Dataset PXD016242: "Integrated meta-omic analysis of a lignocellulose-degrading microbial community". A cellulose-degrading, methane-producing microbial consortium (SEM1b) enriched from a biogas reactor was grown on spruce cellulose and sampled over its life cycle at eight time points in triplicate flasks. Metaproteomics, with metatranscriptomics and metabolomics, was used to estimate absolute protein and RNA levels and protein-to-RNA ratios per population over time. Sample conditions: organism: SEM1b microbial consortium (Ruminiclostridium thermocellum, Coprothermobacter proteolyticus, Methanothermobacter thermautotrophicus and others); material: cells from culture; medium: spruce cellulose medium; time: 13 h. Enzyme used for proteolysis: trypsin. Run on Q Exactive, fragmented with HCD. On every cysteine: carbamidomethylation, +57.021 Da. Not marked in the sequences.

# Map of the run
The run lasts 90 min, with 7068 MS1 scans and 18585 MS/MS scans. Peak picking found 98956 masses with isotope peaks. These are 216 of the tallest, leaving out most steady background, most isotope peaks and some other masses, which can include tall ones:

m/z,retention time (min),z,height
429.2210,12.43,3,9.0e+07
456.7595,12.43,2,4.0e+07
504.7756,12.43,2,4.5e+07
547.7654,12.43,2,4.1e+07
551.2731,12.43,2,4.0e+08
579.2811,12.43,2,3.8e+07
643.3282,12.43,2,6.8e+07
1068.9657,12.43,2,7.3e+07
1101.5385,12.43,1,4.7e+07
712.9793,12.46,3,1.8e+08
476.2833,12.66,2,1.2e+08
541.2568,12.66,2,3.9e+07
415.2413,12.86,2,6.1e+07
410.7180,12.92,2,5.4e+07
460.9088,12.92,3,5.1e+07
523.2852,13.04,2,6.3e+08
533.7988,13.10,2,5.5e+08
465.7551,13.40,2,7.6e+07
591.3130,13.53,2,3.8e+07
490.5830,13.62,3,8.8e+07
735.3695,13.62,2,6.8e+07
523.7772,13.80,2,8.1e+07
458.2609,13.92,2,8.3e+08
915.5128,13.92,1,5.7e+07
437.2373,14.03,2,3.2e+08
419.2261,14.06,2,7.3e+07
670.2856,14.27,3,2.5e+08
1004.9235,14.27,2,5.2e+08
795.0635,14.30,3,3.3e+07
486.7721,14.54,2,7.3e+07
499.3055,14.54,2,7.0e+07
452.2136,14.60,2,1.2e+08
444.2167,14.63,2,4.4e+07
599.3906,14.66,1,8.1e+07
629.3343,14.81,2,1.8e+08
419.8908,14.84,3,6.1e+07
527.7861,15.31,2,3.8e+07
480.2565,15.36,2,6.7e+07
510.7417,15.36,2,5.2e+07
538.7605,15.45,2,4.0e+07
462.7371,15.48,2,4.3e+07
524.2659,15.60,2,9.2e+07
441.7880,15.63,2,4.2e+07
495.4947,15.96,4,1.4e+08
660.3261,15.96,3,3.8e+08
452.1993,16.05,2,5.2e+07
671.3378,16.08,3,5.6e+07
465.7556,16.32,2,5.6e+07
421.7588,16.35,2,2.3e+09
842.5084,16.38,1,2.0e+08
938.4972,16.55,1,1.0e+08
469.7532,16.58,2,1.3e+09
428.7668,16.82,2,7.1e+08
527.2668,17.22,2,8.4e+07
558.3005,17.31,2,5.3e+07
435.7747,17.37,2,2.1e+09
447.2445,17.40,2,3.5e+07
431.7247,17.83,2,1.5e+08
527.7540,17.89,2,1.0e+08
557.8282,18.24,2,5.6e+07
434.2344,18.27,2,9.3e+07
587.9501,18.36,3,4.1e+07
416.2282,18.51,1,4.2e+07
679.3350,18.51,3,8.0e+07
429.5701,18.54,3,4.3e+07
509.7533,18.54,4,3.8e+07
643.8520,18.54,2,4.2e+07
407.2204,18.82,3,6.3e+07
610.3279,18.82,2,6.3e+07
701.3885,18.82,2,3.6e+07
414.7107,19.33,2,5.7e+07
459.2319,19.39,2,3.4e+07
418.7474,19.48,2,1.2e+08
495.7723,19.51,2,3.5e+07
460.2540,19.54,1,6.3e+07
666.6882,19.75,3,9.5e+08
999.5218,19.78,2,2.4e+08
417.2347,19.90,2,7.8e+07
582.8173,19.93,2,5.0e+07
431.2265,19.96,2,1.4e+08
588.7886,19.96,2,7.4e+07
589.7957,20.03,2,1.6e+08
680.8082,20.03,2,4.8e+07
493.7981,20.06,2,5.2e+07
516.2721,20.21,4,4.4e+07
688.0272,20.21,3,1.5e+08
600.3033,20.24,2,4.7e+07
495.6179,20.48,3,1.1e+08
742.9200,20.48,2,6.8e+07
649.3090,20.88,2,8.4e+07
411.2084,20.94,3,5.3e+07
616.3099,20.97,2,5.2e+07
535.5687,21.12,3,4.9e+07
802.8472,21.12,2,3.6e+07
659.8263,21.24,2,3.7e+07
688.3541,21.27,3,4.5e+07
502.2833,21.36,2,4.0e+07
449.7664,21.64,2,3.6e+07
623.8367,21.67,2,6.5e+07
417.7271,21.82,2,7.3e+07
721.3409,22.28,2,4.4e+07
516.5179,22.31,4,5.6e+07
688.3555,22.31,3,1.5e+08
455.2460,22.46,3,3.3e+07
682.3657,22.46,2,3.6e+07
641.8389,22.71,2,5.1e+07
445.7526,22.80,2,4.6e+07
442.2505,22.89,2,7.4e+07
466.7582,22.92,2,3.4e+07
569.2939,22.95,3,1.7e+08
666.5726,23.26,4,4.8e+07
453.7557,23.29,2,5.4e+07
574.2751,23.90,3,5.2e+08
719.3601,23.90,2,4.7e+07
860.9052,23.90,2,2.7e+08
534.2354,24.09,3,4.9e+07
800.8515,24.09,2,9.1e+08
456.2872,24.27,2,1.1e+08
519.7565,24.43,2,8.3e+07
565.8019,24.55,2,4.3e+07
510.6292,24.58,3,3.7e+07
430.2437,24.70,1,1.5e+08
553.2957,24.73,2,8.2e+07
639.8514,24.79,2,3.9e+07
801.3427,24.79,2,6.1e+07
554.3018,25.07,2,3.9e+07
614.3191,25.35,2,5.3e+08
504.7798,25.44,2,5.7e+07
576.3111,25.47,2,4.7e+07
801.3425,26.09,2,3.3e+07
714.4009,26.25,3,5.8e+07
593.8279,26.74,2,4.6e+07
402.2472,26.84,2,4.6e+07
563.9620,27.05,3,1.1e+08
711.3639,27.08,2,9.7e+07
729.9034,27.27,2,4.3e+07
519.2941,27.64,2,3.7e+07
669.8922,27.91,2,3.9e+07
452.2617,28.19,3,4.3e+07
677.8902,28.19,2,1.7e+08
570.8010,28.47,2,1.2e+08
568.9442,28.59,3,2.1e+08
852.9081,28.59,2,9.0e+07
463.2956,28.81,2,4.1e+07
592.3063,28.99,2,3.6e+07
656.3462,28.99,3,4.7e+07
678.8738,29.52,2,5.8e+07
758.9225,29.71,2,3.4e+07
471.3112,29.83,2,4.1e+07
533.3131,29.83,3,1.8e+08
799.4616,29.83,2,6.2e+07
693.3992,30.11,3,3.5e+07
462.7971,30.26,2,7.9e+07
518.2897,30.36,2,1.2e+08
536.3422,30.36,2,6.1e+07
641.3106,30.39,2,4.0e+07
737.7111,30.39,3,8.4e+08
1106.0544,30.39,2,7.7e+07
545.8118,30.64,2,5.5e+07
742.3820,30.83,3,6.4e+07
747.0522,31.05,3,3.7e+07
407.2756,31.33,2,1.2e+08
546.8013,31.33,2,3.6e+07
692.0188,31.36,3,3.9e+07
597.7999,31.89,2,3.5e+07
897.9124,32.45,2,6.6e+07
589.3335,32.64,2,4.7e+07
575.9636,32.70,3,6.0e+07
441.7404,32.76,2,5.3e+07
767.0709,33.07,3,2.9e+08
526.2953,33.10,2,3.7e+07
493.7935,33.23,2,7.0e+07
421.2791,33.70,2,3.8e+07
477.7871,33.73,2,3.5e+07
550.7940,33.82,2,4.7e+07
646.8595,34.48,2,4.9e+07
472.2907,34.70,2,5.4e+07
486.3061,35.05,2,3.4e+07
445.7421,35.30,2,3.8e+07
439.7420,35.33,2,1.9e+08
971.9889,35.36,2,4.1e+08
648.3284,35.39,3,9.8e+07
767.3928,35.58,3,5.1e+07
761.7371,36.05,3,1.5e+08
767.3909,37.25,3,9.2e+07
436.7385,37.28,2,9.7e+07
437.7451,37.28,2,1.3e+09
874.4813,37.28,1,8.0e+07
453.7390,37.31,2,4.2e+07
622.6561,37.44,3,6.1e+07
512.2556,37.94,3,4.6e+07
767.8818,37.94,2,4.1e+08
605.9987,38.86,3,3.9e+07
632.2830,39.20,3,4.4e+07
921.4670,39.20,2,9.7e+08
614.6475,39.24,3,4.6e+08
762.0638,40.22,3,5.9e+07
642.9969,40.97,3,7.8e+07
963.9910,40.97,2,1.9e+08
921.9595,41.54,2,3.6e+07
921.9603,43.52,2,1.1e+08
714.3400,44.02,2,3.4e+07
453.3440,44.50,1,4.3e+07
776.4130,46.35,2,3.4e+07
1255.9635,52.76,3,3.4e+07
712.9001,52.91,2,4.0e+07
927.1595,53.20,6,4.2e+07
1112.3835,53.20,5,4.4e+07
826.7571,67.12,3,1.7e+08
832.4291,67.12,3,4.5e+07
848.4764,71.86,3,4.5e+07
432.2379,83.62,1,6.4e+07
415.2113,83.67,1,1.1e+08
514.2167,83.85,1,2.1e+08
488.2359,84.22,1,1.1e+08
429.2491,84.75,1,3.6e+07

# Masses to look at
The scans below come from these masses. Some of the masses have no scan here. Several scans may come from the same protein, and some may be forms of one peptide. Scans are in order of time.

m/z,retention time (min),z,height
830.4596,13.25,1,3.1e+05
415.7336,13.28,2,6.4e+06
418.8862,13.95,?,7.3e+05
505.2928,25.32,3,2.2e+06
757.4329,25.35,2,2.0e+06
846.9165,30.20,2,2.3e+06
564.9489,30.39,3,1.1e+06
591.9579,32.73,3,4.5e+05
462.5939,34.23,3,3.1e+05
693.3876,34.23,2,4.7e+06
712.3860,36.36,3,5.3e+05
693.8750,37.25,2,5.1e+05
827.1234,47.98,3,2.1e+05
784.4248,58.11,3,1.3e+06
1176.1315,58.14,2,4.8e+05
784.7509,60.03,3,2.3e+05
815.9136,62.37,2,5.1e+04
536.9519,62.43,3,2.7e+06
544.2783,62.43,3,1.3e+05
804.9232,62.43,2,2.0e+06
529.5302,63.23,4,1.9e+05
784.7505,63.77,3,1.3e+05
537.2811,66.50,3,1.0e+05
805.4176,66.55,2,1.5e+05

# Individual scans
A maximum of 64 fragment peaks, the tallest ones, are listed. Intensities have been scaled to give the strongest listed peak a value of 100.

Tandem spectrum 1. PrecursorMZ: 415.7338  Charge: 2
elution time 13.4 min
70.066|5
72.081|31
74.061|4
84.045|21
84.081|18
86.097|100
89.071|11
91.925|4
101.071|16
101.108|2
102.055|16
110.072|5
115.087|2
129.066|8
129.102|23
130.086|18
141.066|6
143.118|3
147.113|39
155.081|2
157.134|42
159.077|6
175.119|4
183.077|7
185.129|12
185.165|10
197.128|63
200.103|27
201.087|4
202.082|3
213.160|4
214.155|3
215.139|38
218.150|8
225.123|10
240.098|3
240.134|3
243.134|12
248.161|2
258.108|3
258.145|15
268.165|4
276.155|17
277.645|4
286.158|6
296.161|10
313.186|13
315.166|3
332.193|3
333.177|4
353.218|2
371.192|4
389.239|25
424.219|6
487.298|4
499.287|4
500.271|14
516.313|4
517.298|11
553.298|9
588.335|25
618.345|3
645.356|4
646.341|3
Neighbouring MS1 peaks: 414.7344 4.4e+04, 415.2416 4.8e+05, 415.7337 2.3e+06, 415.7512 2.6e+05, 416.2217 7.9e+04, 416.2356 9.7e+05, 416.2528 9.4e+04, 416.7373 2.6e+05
Leading candidate: ELAQLEK
Estimated confidence: 0.95
From: Fimbrial assembly family protein (Cthe_1102, A3DEF5, Acetivibrio thermocellus)
Fragment ions: {"L/I immonium": 86.097, "internal LA-CO": 157.134, "y1": 147.113, "a2": 215.139, "internal AQ": 200.103, "y5": 588.335, "y3": 389.239, "y1-H2O": 129.102, "E-H2O immonium": 84.045, "y1-NH3": 130.086, "K-NH3 immonium": 84.081, "y2": 276.155, "a1": 102.055, "Q immonium": 101.071, "y2-H2O": 258.145, "y4-NH3": 500.271, "internal LAQ": 313.186, "internal LA": 185.129, "b2": 243.134, "y4": 517.298, "b2-H2O": 225.123, "b3-H2O": 296.161, "y5-NH3++": 286.158, "b4-H2O": 424.219, "y4-H2O": 499.287, "internal QLE": 371.192, "K immonium": 101.108}

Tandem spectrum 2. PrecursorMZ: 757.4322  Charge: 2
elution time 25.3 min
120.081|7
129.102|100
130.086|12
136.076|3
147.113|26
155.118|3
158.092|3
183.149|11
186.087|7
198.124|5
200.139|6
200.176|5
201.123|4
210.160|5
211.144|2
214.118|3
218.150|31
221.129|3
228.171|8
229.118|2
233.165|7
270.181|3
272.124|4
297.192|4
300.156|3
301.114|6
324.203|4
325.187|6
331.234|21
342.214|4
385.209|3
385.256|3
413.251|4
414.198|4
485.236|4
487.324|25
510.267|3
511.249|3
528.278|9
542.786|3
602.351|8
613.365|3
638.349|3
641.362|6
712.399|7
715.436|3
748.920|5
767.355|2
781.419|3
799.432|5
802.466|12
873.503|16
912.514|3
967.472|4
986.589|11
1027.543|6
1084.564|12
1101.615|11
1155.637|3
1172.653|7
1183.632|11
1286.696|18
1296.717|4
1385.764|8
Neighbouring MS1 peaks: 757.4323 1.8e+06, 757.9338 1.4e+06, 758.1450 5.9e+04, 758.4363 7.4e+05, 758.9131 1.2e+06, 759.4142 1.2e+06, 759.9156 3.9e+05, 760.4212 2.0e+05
Leading candidate: KVNADLASIDGVLAK
Estimated confidence: 0.99
From: Fimbrial assembly family protein (Cthe_1102, A3DEF5, Acetivibrio thermocellus)
Fragment ions: {"y1-H2O": 129.102, "y2": 218.150, "y1": 147.113, "y5": 487.324, "y3": 331.234, "y13": 1286.696, "y9": 873.503, "b11": 1084.564, "y8": 802.466, "y1-NH3": 130.086, "b12": 1183.632, "y10": 986.589, "y11": 1101.615, "b5": 528.278, "y6": 602.351, "b2": 228.171, "y14": 1385.764, "internal NA": 186.087, "y12": 1172.653, "b7": 712.399, "b6": 641.362, "internal NAD": 301.114, "b3-NH3": 325.187, "b10": 1027.543, "y2-H2O": 200.139, "prec-NH3++": 748.920, "b2-H2O": 210.160, "b8": 799.432, "a2": 200.176, "b4": 413.251, "y2-NH3": 201.123, "b3": 342.214, "b3-H2O": 324.203, "internal NADL": 414.198, "b13": 1296.717, "internal DGV": 272.124, "y7": 715.436, "b11++": 542.786, "a4": 385.256, "b9": 912.514, "a6": 613.365, "internal GVL": 270.181, "b5-NH3": 511.249, "internal VN": 214.118, "a12": 1155.637, "b8-H2O": 781.419, "internal IDGV": 385.209, "internal ADL": 300.156, "b5-H2O": 510.267, "internal NA-CO": 158.092, "b2-NH3": 211.144, "internal DL": 229.118}

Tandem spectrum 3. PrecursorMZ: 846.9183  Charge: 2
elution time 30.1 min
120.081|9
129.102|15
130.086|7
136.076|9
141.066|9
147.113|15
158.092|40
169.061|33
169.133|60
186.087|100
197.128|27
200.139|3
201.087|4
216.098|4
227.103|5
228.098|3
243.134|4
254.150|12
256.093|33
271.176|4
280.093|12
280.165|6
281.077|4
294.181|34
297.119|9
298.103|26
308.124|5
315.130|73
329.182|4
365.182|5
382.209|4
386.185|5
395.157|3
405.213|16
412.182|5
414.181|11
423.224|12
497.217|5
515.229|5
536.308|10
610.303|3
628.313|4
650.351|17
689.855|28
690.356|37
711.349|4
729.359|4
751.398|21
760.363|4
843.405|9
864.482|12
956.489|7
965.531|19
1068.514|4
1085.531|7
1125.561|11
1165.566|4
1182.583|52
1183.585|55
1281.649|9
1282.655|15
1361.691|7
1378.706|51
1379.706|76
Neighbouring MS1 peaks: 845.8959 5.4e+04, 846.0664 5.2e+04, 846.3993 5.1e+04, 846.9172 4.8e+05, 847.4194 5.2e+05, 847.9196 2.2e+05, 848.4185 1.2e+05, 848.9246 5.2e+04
Leading candidate: NAEPVGCTLTNIEFK
Estimated confidence: 0.99
From: Fimbrial assembly family protein (Cthe_1102, A3DEF5, Acetivibrio thermocellus)
Fragment ions: {"b2": 186.087, "y12 13C": 1379.706, "b3": 315.130, "internal PV-CO": 169.133, "y10 13C": 1183.585, "y10": 1182.583, "y12": 1378.706, "a2": 158.092, "y12++ 13C": 690.356, "y2": 294.181, "b2-NH3": 169.061, "y12++": 689.855, "internal PV": 197.128, "b3-NH3": 298.103, "y6": 751.398, "y8": 965.531, "y5": 650.351, "y3-H2O": 405.213, "y1-H2O": 129.102, "y11 13C": 1282.655, "y1": 147.113, "internal PVG": 254.150, "y3": 423.224, "y7": 864.482, "internal PVGC": 414.181, "y9": 1125.561, "y4": 536.308, "y11": 1281.649, "F immonium": 120.081, "b3-H2O": 297.119, "y1-NH3": 130.086, "internal EP": 227.103, "b4": 412.182, "internal PVGCT": 515.229, "internal AE": 201.087, "internal LTN": 329.182, "internal PVGCTL": 628.313, "internal IE": 243.134, "y10-NH3": 1165.566, "internal TN": 216.098, "b4-NH3": 395.157}

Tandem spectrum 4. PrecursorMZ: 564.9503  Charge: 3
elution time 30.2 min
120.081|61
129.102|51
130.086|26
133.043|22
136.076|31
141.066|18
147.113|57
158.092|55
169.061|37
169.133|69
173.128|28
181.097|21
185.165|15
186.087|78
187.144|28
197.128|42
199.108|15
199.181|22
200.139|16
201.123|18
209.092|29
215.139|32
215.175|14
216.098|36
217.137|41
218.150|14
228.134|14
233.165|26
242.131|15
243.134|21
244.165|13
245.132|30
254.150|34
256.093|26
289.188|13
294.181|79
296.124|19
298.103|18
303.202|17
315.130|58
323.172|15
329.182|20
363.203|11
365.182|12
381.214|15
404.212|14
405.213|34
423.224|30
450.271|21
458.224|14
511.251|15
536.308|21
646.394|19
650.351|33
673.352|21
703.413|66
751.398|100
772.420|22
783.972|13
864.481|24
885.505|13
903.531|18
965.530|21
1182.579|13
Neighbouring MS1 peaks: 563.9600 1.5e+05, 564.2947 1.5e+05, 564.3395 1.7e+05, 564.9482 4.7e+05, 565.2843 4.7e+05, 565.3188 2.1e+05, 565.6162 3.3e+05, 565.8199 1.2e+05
The same neutral mass as scan 3, in a different charge state and at about the same time. Recurring here: scan 3's y2, y3, y4, y5, y6, y7, y8 and y10.
Leading candidate: NAEPVGCTLTNIEFK
Estimated confidence: 0.99
From: Fimbrial assembly family protein (Cthe_1102, A3DEF5, Acetivibrio thermocellus)
Fragment ions: {"y6": 751.398, "y2": 294.181, "b2": 186.087, "internal PV-CO": 169.133, "F immonium": 120.081, "b3": 315.130, "y1": 147.113, "a2": 158.092, "y1-H2O": 129.102, "internal PV": 197.128, "b2-NH3": 169.061, "internal TN": 216.098, "y3-H2O": 405.213, "internal PVG": 254.150, "y5": 650.351, "internal TL": 215.139, "y3": 423.224, "internal TL-CO": 187.144, "y1-NH3": 130.086, "y7": 864.481, "C(cam) immonium": 133.043, "y8": 965.530, "y4": 536.308, "internal IE": 243.134, "internal LTN": 329.182, "b3-NH3": 298.103, "internal NI-CO": 200.139, "b5": 511.251, "internal NI": 228.134, "internal TNIE": 458.224, "y10": 1182.579}

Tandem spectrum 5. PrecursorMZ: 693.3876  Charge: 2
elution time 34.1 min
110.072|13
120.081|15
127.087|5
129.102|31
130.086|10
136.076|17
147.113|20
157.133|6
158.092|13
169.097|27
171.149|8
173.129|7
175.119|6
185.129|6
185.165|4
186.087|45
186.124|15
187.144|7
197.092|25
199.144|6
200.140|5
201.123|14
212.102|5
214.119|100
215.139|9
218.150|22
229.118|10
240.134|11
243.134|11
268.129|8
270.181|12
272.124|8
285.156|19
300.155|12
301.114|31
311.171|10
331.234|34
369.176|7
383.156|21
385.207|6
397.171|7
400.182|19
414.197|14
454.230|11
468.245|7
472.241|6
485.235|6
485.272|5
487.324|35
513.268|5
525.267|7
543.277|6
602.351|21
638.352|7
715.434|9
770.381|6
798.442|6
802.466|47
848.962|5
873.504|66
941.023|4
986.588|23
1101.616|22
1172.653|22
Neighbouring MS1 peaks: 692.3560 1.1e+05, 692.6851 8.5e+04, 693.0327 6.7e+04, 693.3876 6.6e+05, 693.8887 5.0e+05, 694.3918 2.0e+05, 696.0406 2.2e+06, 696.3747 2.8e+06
Against scan 2, the neutral mass is about 128.09 Da lighter. Shared peaks include that scan's y5, y6, y7, y8, y9, y10, y11 and y12. Moved by the same mass: that scan's b3 to 214.119 (b2 here), b4 to 285.156 (b3 here), b5 to 400.182 (b4 here), b6 to 513.268 (b5 here).
Leading candidate: VNADLASIDGVLAK
Estimated confidence: 0.99
From: Fimbrial assembly family protein (Cthe_1102, A3DEF5, Acetivibrio thermocellus)
Fragment ions: {"b2": 214.119, "y9": 873.504, "y8": 802.466, "internal NA": 186.087, "y5": 487.324, "y3": 331.234, "internal NAD": 301.114, "y1-H2O": 129.102, "b2-NH3": 197.092, "y10": 986.588, "y12": 1172.653, "y2": 218.150, "y11": 1101.616, "y6": 602.351, "b4-NH3": 383.156, "y1": 147.113, "b4": 400.182, "b3": 285.156, "a2": 186.124, "internal NADL": 414.197, "y2-NH3": 201.123, "internal NA-CO": 158.092, "internal GVL": 270.181, "internal ADL": 300.155, "y1-NH3": 130.086, "internal DL": 229.118, "y7": 715.434, "internal DGV": 272.124, "b3-NH3": 268.129, "internal LA-CO": 157.133, "internal LA": 185.129, "internal IDGV": 385.207, "a5": 485.272, "y2-H2O": 200.140, "b5": 513.268}

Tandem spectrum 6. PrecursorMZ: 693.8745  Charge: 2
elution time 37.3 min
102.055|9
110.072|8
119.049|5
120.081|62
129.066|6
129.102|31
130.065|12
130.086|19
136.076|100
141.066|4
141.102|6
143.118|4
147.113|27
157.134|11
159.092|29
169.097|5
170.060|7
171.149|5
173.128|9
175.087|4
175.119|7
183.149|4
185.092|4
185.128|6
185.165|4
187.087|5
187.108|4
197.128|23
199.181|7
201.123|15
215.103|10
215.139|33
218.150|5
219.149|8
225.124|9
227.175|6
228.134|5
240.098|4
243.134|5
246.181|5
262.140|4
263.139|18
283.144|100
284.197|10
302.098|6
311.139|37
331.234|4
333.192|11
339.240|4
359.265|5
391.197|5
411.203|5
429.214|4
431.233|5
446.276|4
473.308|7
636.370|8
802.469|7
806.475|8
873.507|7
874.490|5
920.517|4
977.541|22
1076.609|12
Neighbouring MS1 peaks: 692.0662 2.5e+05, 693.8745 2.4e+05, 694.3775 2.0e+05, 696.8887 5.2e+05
Against scan 5, the neutral mass is about 0.97 Da heavier. The peaks in common include scan 5's y1, y2, y3, y8 and y9.
Leading candidate: VN[+0.9840]ADLASIDGVLAK
Estimated confidence: 0.70
From: Fimbrial assembly family protein (Cthe_1102, A3DEF5, Acetivibrio thermocellus), if the peptide is right
Fragment ions: {"y1-H2O": 129.102, "y1": 147.113, "y1-NH3": 130.086, "y2-NH3": 201.123, "b2": 215.103, "y8": 802.469, "y9": 873.507, "y2": 218.150, "a2": 187.108, "y3": 331.234}

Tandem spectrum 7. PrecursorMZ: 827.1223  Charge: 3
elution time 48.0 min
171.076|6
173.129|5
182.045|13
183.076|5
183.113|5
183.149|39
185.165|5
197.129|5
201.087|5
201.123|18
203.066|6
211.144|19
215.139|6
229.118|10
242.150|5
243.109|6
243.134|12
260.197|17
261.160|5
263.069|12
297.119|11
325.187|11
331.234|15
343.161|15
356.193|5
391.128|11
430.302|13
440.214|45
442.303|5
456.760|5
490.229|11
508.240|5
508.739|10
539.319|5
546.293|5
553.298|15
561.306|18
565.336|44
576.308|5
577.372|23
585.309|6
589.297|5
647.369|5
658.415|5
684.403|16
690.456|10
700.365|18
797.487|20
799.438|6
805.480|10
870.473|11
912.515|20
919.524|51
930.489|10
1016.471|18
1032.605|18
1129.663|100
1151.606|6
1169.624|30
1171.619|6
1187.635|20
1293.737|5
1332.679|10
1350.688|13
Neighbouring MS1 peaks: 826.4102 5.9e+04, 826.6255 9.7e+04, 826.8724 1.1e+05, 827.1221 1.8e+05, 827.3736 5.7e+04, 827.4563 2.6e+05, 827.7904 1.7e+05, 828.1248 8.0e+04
Leading candidate: KTVLNQIDSTSYPINDIFVALK
Estimated confidence: 0.99
From: Fimbrial assembly family protein (Cthe_1102, A3DEF5, Acetivibrio thermocellus)
Fragment ions: {"y10": 1129.663, "y8": 919.524, "internal PIND": 440.214, "y10++": 565.336, "internal PI-CO": 183.149, "b11-H2O": 1169.624, "y5": 577.372, "b11": 1187.635, "b8": 912.515, "b7": 797.487, "internal PI": 211.144, "y9": 1032.605, "internal TV": 201.123, "internal PINDIF": 700.365, "y2": 260.197, "b6": 684.403, "internal IND": 343.161, "y3": 331.234, "internal PINDI": 553.298, "b12": 1350.688, "y4": 430.302, "internal PIN": 325.187, "internal NDIF": 490.229, "y7": 805.480, "b12-H2O": 1332.679, "internal ID": 229.118, "y6": 690.456, "internal DS": 203.066, "internal NQ": 243.109, "b11-H2O++": 585.309, "internal TV-CO": 173.129, "b8++": 456.760, "internal IF": 261.160, "internal LNQ": 356.193, "internal QI": 242.150, "b4": 442.303, "b5-NH3": 539.319, "internal TV-H2O": 183.113}

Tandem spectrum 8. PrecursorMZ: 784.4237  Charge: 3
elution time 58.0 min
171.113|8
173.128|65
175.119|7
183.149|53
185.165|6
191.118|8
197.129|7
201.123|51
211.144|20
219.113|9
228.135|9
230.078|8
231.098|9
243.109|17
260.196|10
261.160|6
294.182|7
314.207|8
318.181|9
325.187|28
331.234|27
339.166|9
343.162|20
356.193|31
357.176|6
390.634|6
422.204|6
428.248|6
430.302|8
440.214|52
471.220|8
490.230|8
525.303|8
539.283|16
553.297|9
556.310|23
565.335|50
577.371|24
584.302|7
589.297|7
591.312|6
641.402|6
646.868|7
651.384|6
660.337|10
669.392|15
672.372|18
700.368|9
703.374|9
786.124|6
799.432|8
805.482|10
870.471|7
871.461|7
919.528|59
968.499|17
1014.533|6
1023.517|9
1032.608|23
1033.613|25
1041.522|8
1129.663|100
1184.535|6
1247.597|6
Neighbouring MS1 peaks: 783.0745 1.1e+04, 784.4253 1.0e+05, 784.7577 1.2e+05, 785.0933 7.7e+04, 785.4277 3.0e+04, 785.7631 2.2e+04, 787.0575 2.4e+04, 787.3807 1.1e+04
Compared with scan 7, the neutral mass is about 128.10 Da lighter. Recurring here: scan 7's y3, y4, y5, y7, y8, y9, y10 and y10++. Shifted by that mass: that scan's b4 to 314.207 (b3 here), b6 to 556.310 (b5 here), b7 to 669.392 (b6 here).
Leading candidate: TVLNQIDSTSYPINDIFVALK
Estimated confidence: 0.99
From: Fimbrial assembly family protein (Cthe_1102, A3DEF5, Acetivibrio thermocellus)
Fragment ions: {"y10": 1129.663, "a2": 173.128, "y8": 919.528, "internal PI-CO": 183.149, "internal PIND": 440.214, "b2": 201.123, "y10++": 565.335, "internal LNQ": 356.193, "internal PIN": 325.187, "y3": 331.234, "y9 13C": 1033.613, "y5": 577.371, "b5": 556.310, "y9": 1032.608, "internal IND": 343.162, "internal PI": 211.144, "internal NQ": 243.109, "b5-NH3": 539.283, "b6": 669.392, "y7": 805.482, "y2": 260.196, "internal LN": 228.135, "internal PINDI": 553.297, "internal FVA": 318.181, "internal PINDIF": 700.368, "y4": 430.302, "b3": 314.207, "internal NDIF": 490.230, "internal ND": 230.078, "b10-H2O": 1041.522, "internal VA": 171.113, "internal NQID": 471.220, "y11++": 646.868, "b4": 428.248, "a6": 641.402, "internal QID": 357.176, "b6-H2O": 651.384, "internal IF": 261.160}

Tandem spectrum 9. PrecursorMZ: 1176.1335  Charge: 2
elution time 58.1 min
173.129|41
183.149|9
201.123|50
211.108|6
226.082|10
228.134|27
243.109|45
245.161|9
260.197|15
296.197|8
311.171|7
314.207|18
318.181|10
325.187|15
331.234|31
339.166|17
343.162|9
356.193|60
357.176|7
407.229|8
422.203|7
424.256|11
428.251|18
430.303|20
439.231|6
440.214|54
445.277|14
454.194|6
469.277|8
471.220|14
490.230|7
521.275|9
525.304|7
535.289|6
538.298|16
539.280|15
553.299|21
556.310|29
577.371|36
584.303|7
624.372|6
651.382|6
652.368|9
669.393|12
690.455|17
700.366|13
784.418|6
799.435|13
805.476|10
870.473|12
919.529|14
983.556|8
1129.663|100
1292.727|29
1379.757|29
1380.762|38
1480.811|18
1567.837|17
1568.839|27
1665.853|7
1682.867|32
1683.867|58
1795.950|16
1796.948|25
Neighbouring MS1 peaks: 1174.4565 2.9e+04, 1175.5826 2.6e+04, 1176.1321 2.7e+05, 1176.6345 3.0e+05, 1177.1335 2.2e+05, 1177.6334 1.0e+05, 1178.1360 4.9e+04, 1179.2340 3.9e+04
Same neutral mass as scan 8, in a different charge state and at about the same time. The peaks in common include that scan's b6, y2, y3, y4, y5, y7, y8 and y10.
Leading candidate: TVLNQIDSTSYPINDIFVALK
Estimated confidence: 0.99
From: Fimbrial assembly family protein (Cthe_1102, A3DEF5, Acetivibrio thermocellus)
Fragment ions: {"y10": 1129.663, "internal LNQ": 356.193, "y15 13C": 1683.867, "internal PIND": 440.214, "b2": 201.123, "internal NQ": 243.109, "a2": 173.129, "y12 13C": 1380.762, "y5": 577.371, "y15": 1682.867, "y3": 331.234, "b5": 556.310, "y11": 1292.727, "y12": 1379.757, "y14 13C": 1568.839, "internal LN": 228.134, "y16 13C": 1796.948, "internal PINDI": 553.299, "y4": 430.303, "b4": 428.251, "y13": 1480.811, "b3": 314.207, "y6": 690.455, "y14": 1567.837, "y16": 1795.950, "b5-H2O": 538.298, "internal PIN": 325.187, "b5-NH3": 539.280, "y2": 260.197, "internal NQID": 471.220, "y8": 919.529, "internal PINDIF": 700.366, "b6": 669.393, "y7": 805.476, "internal FVA": 318.181, "b6-NH3": 652.368, "internal IND": 343.162, "internal LNQI": 469.277, "b3-H2O": 296.197, "internal QID": 357.176, "internal NDIF": 490.230, "b7": 784.418, "b6-H2O": 651.382}

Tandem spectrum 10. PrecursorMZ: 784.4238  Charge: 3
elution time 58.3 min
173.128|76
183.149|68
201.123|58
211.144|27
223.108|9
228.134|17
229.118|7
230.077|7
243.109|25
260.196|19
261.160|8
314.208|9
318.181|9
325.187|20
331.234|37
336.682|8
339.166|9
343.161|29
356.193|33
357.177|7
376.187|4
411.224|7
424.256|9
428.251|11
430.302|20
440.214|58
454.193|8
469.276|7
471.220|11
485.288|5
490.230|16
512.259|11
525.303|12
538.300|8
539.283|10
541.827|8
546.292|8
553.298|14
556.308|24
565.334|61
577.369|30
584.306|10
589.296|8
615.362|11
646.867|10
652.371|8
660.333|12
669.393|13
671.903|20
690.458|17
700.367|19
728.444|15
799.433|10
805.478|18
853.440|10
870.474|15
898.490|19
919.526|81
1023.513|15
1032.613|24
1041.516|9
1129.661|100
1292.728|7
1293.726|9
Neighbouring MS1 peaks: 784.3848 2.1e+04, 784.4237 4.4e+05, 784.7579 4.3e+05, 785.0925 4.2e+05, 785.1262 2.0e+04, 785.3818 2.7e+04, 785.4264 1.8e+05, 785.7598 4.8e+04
The same precursor as scan 8 and at about the same time. Recurring here: that scan's y4, y5, y7, y8, y9, y10, y10++ and y11++.
Leading candidate: TVLNQIDSTSYPINDIFVALK
Estimated confidence: 0.99
From: Fimbrial assembly family protein (Cthe_1102, A3DEF5, Acetivibrio thermocellus)
Fragment ions: {"y10": 1129.661, "y8": 919.526, "a2": 173.128, "internal PI-CO": 183.149, "y10++": 565.334, "b2": 201.123, "internal PIND": 440.214, "y3": 331.234, "internal LNQ": 356.193, "y5": 577.369, "internal IND": 343.161, "internal PI": 211.144, "internal NQ": 243.109, "b5": 556.308, "y9": 1032.613, "y4": 430.302, "internal PIN": 325.187, "internal PINDIF": 700.367, "y2": 260.196, "y7": 805.478, "internal LN": 228.134, "y6": 690.458, "internal NDIF": 490.230, "internal PINDI": 553.298, "b6": 669.393, "internal NQID": 471.220, "b4": 428.251, "b5-NH3": 539.283, "b8-H2O": 853.440, "y11++": 646.867, "b3": 314.208, "internal FVA": 318.181, "b10-H2O": 1041.516, "y11 13C": 1293.726, "b5-H2O": 538.300, "b6-NH3": 652.371, "internal IF": 261.160, "b4-NH3": 411.224, "internal ND": 230.077, "internal LNQI": 469.276, "y11": 1292.728, "internal ID": 229.118, "internal QID": 357.177, "internal DIF": 376.187}

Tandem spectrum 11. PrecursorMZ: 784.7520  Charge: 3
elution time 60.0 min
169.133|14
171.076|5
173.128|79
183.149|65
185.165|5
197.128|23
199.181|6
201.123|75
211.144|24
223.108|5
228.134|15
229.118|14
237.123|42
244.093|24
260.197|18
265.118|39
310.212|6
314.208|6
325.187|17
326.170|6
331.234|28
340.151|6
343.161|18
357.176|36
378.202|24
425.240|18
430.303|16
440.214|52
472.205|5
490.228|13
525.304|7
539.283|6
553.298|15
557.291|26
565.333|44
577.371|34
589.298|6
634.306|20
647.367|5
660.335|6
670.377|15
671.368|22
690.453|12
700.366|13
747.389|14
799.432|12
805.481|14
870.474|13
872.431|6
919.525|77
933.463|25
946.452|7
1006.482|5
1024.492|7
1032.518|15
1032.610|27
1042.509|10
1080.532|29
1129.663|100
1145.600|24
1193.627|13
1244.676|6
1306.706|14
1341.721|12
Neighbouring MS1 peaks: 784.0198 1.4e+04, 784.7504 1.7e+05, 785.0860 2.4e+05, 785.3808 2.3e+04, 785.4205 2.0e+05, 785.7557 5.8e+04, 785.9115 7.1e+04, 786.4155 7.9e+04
Compared with scan 9, this peptide measures about 0.98 Da heavier. The peaks in common include that scan's y2, y3, y4, y5, y6, y7, y8 and y10. Moved by the same mass: scan 9's b5 to 557.291, b6 to 670.377.
Leading candidate: TVLN[+0.9840]QIDSTSYPINDIFVALK
Estimated confidence: 0.50
Other candidates: TVLNQ[+0.9840]IDSTSYPINDIFVALK (prob. 0.50)
Positional isomers that this scan does not fully resolve.
From: Fimbrial assembly family protein (Cthe_1102, A3DEF5, Acetivibrio thermocellus)
Fragment ions for the leading candidate: {"y10": 1129.663, "a2": 173.128, "y8": 919.525, "b2": 201.123, "internal PI-CO": 183.149, "internal PIND": 440.214, "y10++": 565.333, "internal LN[+0.9840]Q": 357.176, "y5": 577.371, "y3": 331.234, "y9": 1032.610, "b5": 557.291, "internal N[+0.9840]Q": 244.093, "internal PI": 211.144, "internal IND": 343.161, "y2": 260.197, "internal PIN": 325.187, "y4": 430.303, "b6": 670.377, "internal PINDI": 553.298, "internal IN": 228.134, "y7": 805.481, "internal LN[+0.9840]": 229.118, "internal PINDIF": 700.366, "internal NDIF": 490.228, "y6": 690.453, "b10-H2O": 1042.509, "b8": 872.431, "b3": 314.208, "b5-H2O": 539.283, "internal N[+0.9840]QID": 472.205}

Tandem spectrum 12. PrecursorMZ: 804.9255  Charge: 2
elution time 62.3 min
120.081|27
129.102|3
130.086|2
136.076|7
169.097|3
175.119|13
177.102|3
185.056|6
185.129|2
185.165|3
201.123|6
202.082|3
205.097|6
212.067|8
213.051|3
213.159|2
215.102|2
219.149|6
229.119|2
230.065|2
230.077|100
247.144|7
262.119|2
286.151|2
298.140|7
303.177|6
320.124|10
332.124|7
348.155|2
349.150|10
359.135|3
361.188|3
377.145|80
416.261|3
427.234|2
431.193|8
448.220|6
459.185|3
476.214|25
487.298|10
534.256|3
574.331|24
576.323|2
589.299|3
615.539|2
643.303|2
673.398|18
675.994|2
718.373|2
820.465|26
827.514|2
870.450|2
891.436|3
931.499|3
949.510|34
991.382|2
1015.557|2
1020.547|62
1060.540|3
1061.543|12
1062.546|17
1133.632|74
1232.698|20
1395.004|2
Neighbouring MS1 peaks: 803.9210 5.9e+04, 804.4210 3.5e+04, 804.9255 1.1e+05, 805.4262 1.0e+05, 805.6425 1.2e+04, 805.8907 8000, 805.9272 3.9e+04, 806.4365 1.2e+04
Leading candidate: DNFVIAEFVSAIQR
Estimated confidence: 0.99
From: Fimbrial assembly family protein (Cthe_1102, A3DEF5, Acetivibrio thermocellus)
Fragment ions: {"b2": 230.077, "b3": 377.145, "y10": 1133.632, "y9": 1020.547, "y8": 949.510, "F immonium": 120.081, "y7": 820.465, "b4": 476.214, "y5": 574.331, "y11": 1232.698, "y6": 673.398, "y1": 175.119, "a3": 349.150, "y4": 487.298, "b2-H2O": 212.067, "internal FV": 247.144, "a4": 448.220, "internal FV-CO": 219.149, "y2": 303.177, "y3": 416.261, "b2-NH3": 213.051, "b4-NH3": 459.185, "b5": 589.299, "y8-H2O": 931.499, "internal VI-CO": 185.165, "internal NFV": 361.188, "a2": 202.082, "b3-H2O": 359.135, "b6-NH3": 643.303, "y2-NH3": 286.151, "internal NF": 262.119, "internal VI": 213.159, "internal IA": 185.129, "internal AEF": 348.155}

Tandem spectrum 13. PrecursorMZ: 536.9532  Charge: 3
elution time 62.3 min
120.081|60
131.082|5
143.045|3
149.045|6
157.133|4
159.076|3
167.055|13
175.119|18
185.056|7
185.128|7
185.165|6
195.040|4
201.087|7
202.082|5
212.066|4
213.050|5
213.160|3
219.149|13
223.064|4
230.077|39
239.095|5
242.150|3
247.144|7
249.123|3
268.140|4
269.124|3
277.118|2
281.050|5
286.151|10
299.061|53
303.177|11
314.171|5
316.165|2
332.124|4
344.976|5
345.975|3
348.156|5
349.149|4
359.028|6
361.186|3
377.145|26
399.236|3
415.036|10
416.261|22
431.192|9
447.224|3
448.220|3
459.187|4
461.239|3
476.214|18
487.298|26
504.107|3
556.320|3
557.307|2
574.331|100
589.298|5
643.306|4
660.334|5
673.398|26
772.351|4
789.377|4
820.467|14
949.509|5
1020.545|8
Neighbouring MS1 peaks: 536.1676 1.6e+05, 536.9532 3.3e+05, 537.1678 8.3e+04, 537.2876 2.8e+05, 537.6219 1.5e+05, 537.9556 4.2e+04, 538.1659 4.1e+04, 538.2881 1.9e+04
The same neutral mass as scan 12, in a different charge state and at about the same time. Recurring here: that scan's y2, y3, y4, y5, y6, y7, y8 and y9.
Leading candidate: DNFVIAEFVSAIQR
Estimated confidence: 0.99
From: Fimbrial assembly family protein (Cthe_1102, A3DEF5, Acetivibrio thermocellus)
Fragment ions: {"y5": 574.331, "F immonium": 120.081, "b2": 230.077, "y6": 673.398, "b3": 377.145, "y4": 487.298, "y3": 416.261, "b4": 476.214, "y1": 175.119, "y7": 820.467, "internal FV-CO": 219.149, "y2": 303.177, "y2-NH3": 286.151, "y9": 1020.545, "internal AE": 201.087, "internal FV": 247.144, "internal IA": 185.128, "internal VI-CO": 185.165, "a2": 202.082, "y8": 949.509, "b5": 589.298, "b6": 660.334, "internal SA-CO": 131.082, "internal AEF": 348.156, "b2-NH3": 213.050, "internal IAE": 314.171, "b2-H2O": 212.066, "internal IA-CO": 157.133, "b4-NH3": 459.187, "a3": 349.149, "b7": 789.377, "b7-NH3": 772.351, "b6-NH3": 643.306, "y3-NH3": 399.236, "internal NFV": 361.186, "internal SA": 159.076, "internal VI": 213.160, "y5-H2O": 556.320, "a4": 448.220, "internal EF-CO": 249.123, "internal IAEF": 461.239, "internal IQ": 242.150, "internal AEFV": 447.224, "y5-NH3": 557.307, "internal EF": 277.118}

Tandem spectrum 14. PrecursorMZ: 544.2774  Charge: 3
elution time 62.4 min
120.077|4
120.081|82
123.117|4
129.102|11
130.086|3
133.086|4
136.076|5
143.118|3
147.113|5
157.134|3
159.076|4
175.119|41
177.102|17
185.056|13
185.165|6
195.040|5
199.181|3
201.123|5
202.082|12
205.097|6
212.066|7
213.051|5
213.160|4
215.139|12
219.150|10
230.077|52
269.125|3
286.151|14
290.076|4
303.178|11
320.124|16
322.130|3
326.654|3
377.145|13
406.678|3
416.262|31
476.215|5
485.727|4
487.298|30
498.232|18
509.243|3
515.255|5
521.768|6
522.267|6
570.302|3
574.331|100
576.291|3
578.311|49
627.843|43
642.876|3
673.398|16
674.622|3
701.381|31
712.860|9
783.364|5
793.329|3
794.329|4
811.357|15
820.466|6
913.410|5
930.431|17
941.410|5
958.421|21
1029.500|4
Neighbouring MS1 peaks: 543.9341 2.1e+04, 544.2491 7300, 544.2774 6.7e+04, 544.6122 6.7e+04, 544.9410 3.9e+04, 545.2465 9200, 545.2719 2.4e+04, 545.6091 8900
Compared with scan 13, the neutral mass is about 21.97 Da heavier. Recurring here: scan 13's b4, y1, y2, y3, y4, y5, y6 and y7. Moved by the same mass: scan 13's b7 to 811.357.
Leading candidate: DNFVIAEFVSAIQR + a sodium ion in place of a proton (+21.982 Da) (site open)
Estimated confidence: 0.90
From: Fimbrial assembly family protein (Cthe_1102, A3DEF5, Acetivibrio thermocellus)
Fragment ions: {"y5": 574.331, "F immonium": 120.081, "b2": 230.077, "y10++": 578.311, "y11++": 627.843, "y1": 175.119, "y12++": 701.381, "y3": 416.262, "y4": 487.298, "b8": 958.421, "a8": 930.431, "y6": 673.398, "b7": 811.357, "y2-NH3": 286.151, "b3": 377.145, "a2": 202.082, "y2": 303.178, "b2-H2O": 212.066, "y7": 820.466, "y9++ 13C": 522.267, "y9++": 521.768, "internal VI-CO": 185.165, "b2-NH3": 213.051, "a7": 783.364, "b4": 476.215, "b7-NH3": 794.329, "internal SA": 159.076, "internal VI": 213.160}

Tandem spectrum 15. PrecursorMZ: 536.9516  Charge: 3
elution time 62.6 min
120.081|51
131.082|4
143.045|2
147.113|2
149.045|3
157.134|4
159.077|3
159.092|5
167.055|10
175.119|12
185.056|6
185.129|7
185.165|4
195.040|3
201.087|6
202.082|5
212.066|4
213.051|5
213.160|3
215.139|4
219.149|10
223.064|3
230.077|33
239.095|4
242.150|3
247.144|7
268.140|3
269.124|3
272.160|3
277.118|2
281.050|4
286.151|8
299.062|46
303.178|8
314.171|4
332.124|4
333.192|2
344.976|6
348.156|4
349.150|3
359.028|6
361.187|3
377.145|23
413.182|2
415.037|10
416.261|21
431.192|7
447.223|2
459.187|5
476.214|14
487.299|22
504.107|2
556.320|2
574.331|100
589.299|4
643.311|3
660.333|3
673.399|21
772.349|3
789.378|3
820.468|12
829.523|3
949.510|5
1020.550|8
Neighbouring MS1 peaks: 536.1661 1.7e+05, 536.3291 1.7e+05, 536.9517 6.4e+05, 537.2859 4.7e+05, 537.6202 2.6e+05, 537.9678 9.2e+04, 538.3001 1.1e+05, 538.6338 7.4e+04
The same neutral mass as scan 12, in a different charge state and at about the same time. The peaks in common include scan 12's y2, y3, y4, y5, y6, y7, y8 and y9.
Leading candidate: DNFVIAEFVSAIQR
Estimated confidence: 0.99
From: Fimbrial assembly family protein (Cthe_1102, A3DEF5, Acetivibrio thermocellus)
Fragment ions: {"y5": 574.331, "F immonium": 120.081, "b2": 230.077, "b3": 377.145, "y4": 487.299, "y6": 673.399, "y3": 416.261, "b4": 476.214, "y1": 175.119, "y7": 820.468, "internal FV-CO": 219.149, "y2": 303.178, "y2-NH3": 286.151, "y9": 1020.550, "internal IA": 185.129, "internal FV": 247.144, "internal AE": 201.087, "y8": 949.510, "b2-NH3": 213.051, "b4-NH3": 459.187, "a2": 202.082, "internal IA-CO": 157.134, "internal AEF": 348.156, "b5": 589.299, "b2-H2O": 212.066, "internal IAE": 314.171, "internal VI-CO": 185.165, "internal SA-CO": 131.082, "b7": 789.378, "b6": 660.333, "internal VI": 213.160, "internal SA": 159.077, "a3": 349.150, "b7-NH3": 772.349, "internal NFV": 361.187, "internal IQ": 242.150, "b6-NH3": 643.311, "internal SAI": 272.160, "y5-H2O": 556.320, "internal AEFV": 447.223, "internal EF": 277.118}

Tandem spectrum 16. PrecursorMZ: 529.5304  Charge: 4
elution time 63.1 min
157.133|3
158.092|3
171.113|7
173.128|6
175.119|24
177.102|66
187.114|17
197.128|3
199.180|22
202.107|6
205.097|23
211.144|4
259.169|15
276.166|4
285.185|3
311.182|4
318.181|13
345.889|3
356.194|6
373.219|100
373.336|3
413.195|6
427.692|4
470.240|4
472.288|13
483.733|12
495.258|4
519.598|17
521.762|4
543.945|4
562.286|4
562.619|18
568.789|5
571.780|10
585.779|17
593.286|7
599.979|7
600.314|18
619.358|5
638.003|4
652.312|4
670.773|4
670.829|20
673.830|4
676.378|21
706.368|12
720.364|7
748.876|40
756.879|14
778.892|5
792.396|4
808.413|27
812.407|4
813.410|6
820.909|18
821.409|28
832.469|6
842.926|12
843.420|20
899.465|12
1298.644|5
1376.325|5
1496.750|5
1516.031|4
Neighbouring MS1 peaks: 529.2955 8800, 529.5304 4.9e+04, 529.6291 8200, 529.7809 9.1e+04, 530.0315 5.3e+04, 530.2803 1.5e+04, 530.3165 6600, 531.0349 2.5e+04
Leading candidate: unassigned

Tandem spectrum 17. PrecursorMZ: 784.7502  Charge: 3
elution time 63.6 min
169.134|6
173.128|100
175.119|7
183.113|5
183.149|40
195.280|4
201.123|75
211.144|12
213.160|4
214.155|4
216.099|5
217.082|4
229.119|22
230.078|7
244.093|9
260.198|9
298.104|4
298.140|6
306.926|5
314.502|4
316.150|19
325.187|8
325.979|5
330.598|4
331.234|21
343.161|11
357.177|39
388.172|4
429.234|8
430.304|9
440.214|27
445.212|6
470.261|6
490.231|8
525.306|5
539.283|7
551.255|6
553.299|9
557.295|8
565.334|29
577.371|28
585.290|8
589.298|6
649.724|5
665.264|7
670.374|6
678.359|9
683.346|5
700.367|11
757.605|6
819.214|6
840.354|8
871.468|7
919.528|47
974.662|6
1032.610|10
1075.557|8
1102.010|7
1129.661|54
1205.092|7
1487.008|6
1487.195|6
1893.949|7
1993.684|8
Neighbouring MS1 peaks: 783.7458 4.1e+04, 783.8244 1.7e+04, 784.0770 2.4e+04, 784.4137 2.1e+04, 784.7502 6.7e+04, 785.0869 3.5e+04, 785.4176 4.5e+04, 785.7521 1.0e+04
Relative to scan 9, the neutral mass is about 0.98 Da heavier. Recurring here: that scan's b2, y2, y3, y4, y5, y8 and y10. Moved by the same mass: that scan's b4 to 429.234, b5 to 557.295, b6 to 670.374.
Leading candidate: TVLN[+0.9840]QIDSTSYPINDIFVALK
Estimated confidence: 0.90
From: Fimbrial assembly family protein (Cthe_1102, A3DEF5, Acetivibrio thermocellus)
Fragment ions: {"a2": 173.128, "b2": 201.123, "y10": 1129.661, "y8": 919.528, "internal PI-CO": 183.149, "internal LN[+0.9840]Q": 357.177, "y10++": 565.334, "y5": 577.371, "internal PIND": 440.214, "internal LN[+0.9840]": 229.119, "y3": 331.234, "internal IDS": 316.150, "internal PI": 211.144, "internal PINDIF": 700.367, "internal IND": 343.161, "y9": 1032.610, "internal PINDI": 553.299, "y4": 430.304, "y2": 260.198, "internal N[+0.9840]Q": 244.093, "b4": 429.234, "internal NDIF": 490.231, "b5": 557.295, "internal PIN": 325.187, "internal ND": 230.078, "b5-H2O": 539.283, "internal LN[+0.9840]QI": 470.261, "internal IDS-H2O": 298.140, "b6": 670.374, "b2-H2O": 183.113, "internal N[+0.9840]Q-CO": 216.099, "internal VL": 213.160}

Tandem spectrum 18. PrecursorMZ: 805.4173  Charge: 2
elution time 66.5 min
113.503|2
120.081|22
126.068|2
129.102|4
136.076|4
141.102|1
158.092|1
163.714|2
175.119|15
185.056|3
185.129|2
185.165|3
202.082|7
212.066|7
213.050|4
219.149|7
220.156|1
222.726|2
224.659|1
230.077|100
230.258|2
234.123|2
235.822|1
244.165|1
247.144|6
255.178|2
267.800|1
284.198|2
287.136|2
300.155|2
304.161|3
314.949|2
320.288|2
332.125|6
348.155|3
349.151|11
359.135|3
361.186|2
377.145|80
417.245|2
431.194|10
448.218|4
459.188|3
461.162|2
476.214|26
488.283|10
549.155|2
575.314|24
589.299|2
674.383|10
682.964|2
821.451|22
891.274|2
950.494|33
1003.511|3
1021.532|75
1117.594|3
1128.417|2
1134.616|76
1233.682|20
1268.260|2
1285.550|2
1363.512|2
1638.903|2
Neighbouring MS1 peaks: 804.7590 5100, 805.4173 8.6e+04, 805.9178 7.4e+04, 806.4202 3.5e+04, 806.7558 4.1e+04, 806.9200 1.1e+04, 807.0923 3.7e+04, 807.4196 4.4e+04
Relative to scan 13, the neutral mass is about 0.98 Da heavier. The peaks in common include scan 13's b2, b3, b4, b5 and y1. Moved by the same mass: scan 13's y2 to 304.161, y3 to 417.245, y4 to 488.283, y5 to 575.314, y6 to 674.383.
Leading candidate: DNFVIAEFVSAIQ[+0.9840]R
Estimated confidence: 0.99
From: Fimbrial assembly family protein (Cthe_1102, A3DEF5, Acetivibrio thermocellus)
Fragment ions: {"b2": 230.077, "b3": 377.145, "y10": 1134.616, "y9": 1021.532, "y8": 950.494, "b4": 476.214, "y5": 575.314, "F immonium": 120.081, "y7": 821.451, "y11": 1233.682, "y1": 175.119, "a3": 349.151, "y4": 488.283, "y6": 674.383, "a2": 202.082, "internal FV-CO": 219.149, "b2-H2O": 212.066, "internal FV": 247.144, "a4": 448.218, "b2-NH3": 213.050, "b3-H2O": 359.135, "internal AEF": 348.155, "b4-NH3": 459.188, "y10-NH3": 1117.594, "y2": 304.161, "y9-H2O": 1003.511, "y3": 417.245, "b5": 589.299, "y2-NH3": 287.136, "internal IA": 185.129, "internal NFV": 361.186, "internal VIA": 284.198, "y1-NH3": 158.092}

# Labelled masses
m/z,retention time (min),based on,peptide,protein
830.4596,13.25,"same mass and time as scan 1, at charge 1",ELAQLEK,Fimbrial assembly family protein (A3DEF5)
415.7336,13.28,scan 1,ELAQLEK,Fimbrial assembly family protein (A3DEF5)
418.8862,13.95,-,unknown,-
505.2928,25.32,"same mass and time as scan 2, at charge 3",KVNADLASIDGVLAK,Fimbrial assembly family protein (A3DEF5)
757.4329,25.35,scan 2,KVNADLASIDGVLAK,Fimbrial assembly family protein (A3DEF5)
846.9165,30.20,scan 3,NAEPVGCTLTNIEFK,Fimbrial assembly family protein (A3DEF5)
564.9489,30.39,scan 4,NAEPVGCTLTNIEFK,Fimbrial assembly family protein (A3DEF5)
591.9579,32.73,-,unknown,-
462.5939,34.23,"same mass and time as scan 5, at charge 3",VNADLASIDGVLAK,Fimbrial assembly family protein (A3DEF5)
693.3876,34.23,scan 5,VNADLASIDGVLAK,Fimbrial assembly family protein (A3DEF5)
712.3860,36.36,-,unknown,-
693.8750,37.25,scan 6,VN[+0.9840]ADLASIDGVLAK (uncertain),"Fimbrial assembly family protein (A3DEF5), if the peptide is right"
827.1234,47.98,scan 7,KTVLNQIDSTSYPINDIFVALK,Fimbrial assembly family protein (A3DEF5)
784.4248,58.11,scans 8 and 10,TVLNQIDSTSYPINDIFVALK,Fimbrial assembly family protein (A3DEF5)
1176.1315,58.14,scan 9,TVLNQIDSTSYPINDIFVALK,Fimbrial assembly family protein (A3DEF5)
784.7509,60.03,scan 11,TVLN[+0.9840]QIDSTSYPINDIFVALK (site uncertain),Fimbrial assembly family protein (A3DEF5)
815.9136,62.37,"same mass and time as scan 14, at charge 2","DNFVIAEFVSAIQR and a sodium ion in place of a proton (+21.982 Da), position not fixed by the fragments",Fimbrial assembly family protein (A3DEF5)
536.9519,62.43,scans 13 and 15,DNFVIAEFVSAIQR,Fimbrial assembly family protein (A3DEF5)
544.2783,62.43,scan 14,DNFVIAEFVSAIQR with a sodium ion in place of a proton (+21.982 Da); the site is not settled,Fimbrial assembly family protein (A3DEF5)
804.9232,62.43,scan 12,DNFVIAEFVSAIQR,Fimbrial assembly family protein (A3DEF5)
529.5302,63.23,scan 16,unknown,-
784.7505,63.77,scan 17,TVLN[+0.9840]QIDSTSYPINDIFVALK,Fimbrial assembly family protein (A3DEF5)
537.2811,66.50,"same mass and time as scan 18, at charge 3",DNFVIAEFVSAIQ[+0.9840]R,Fimbrial assembly family protein (A3DEF5)
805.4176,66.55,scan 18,DNFVIAEFVSAIQ[+0.9840]R,Fimbrial assembly family protein (A3DEF5)

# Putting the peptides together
- Scans 1, 2, 3, 4, 5, 7, 8, 9, 10, 11, 12, 13, 14, 15, 17 and 18: 7 peptides of Fimbrial assembly family protein (Cthe_1102, A3DEF5, Acetivibrio thermocellus). These scans cover residues 58-64, 76-90, 92-128 and 140-153 of its 183 residues. Scan 6 may belong here too.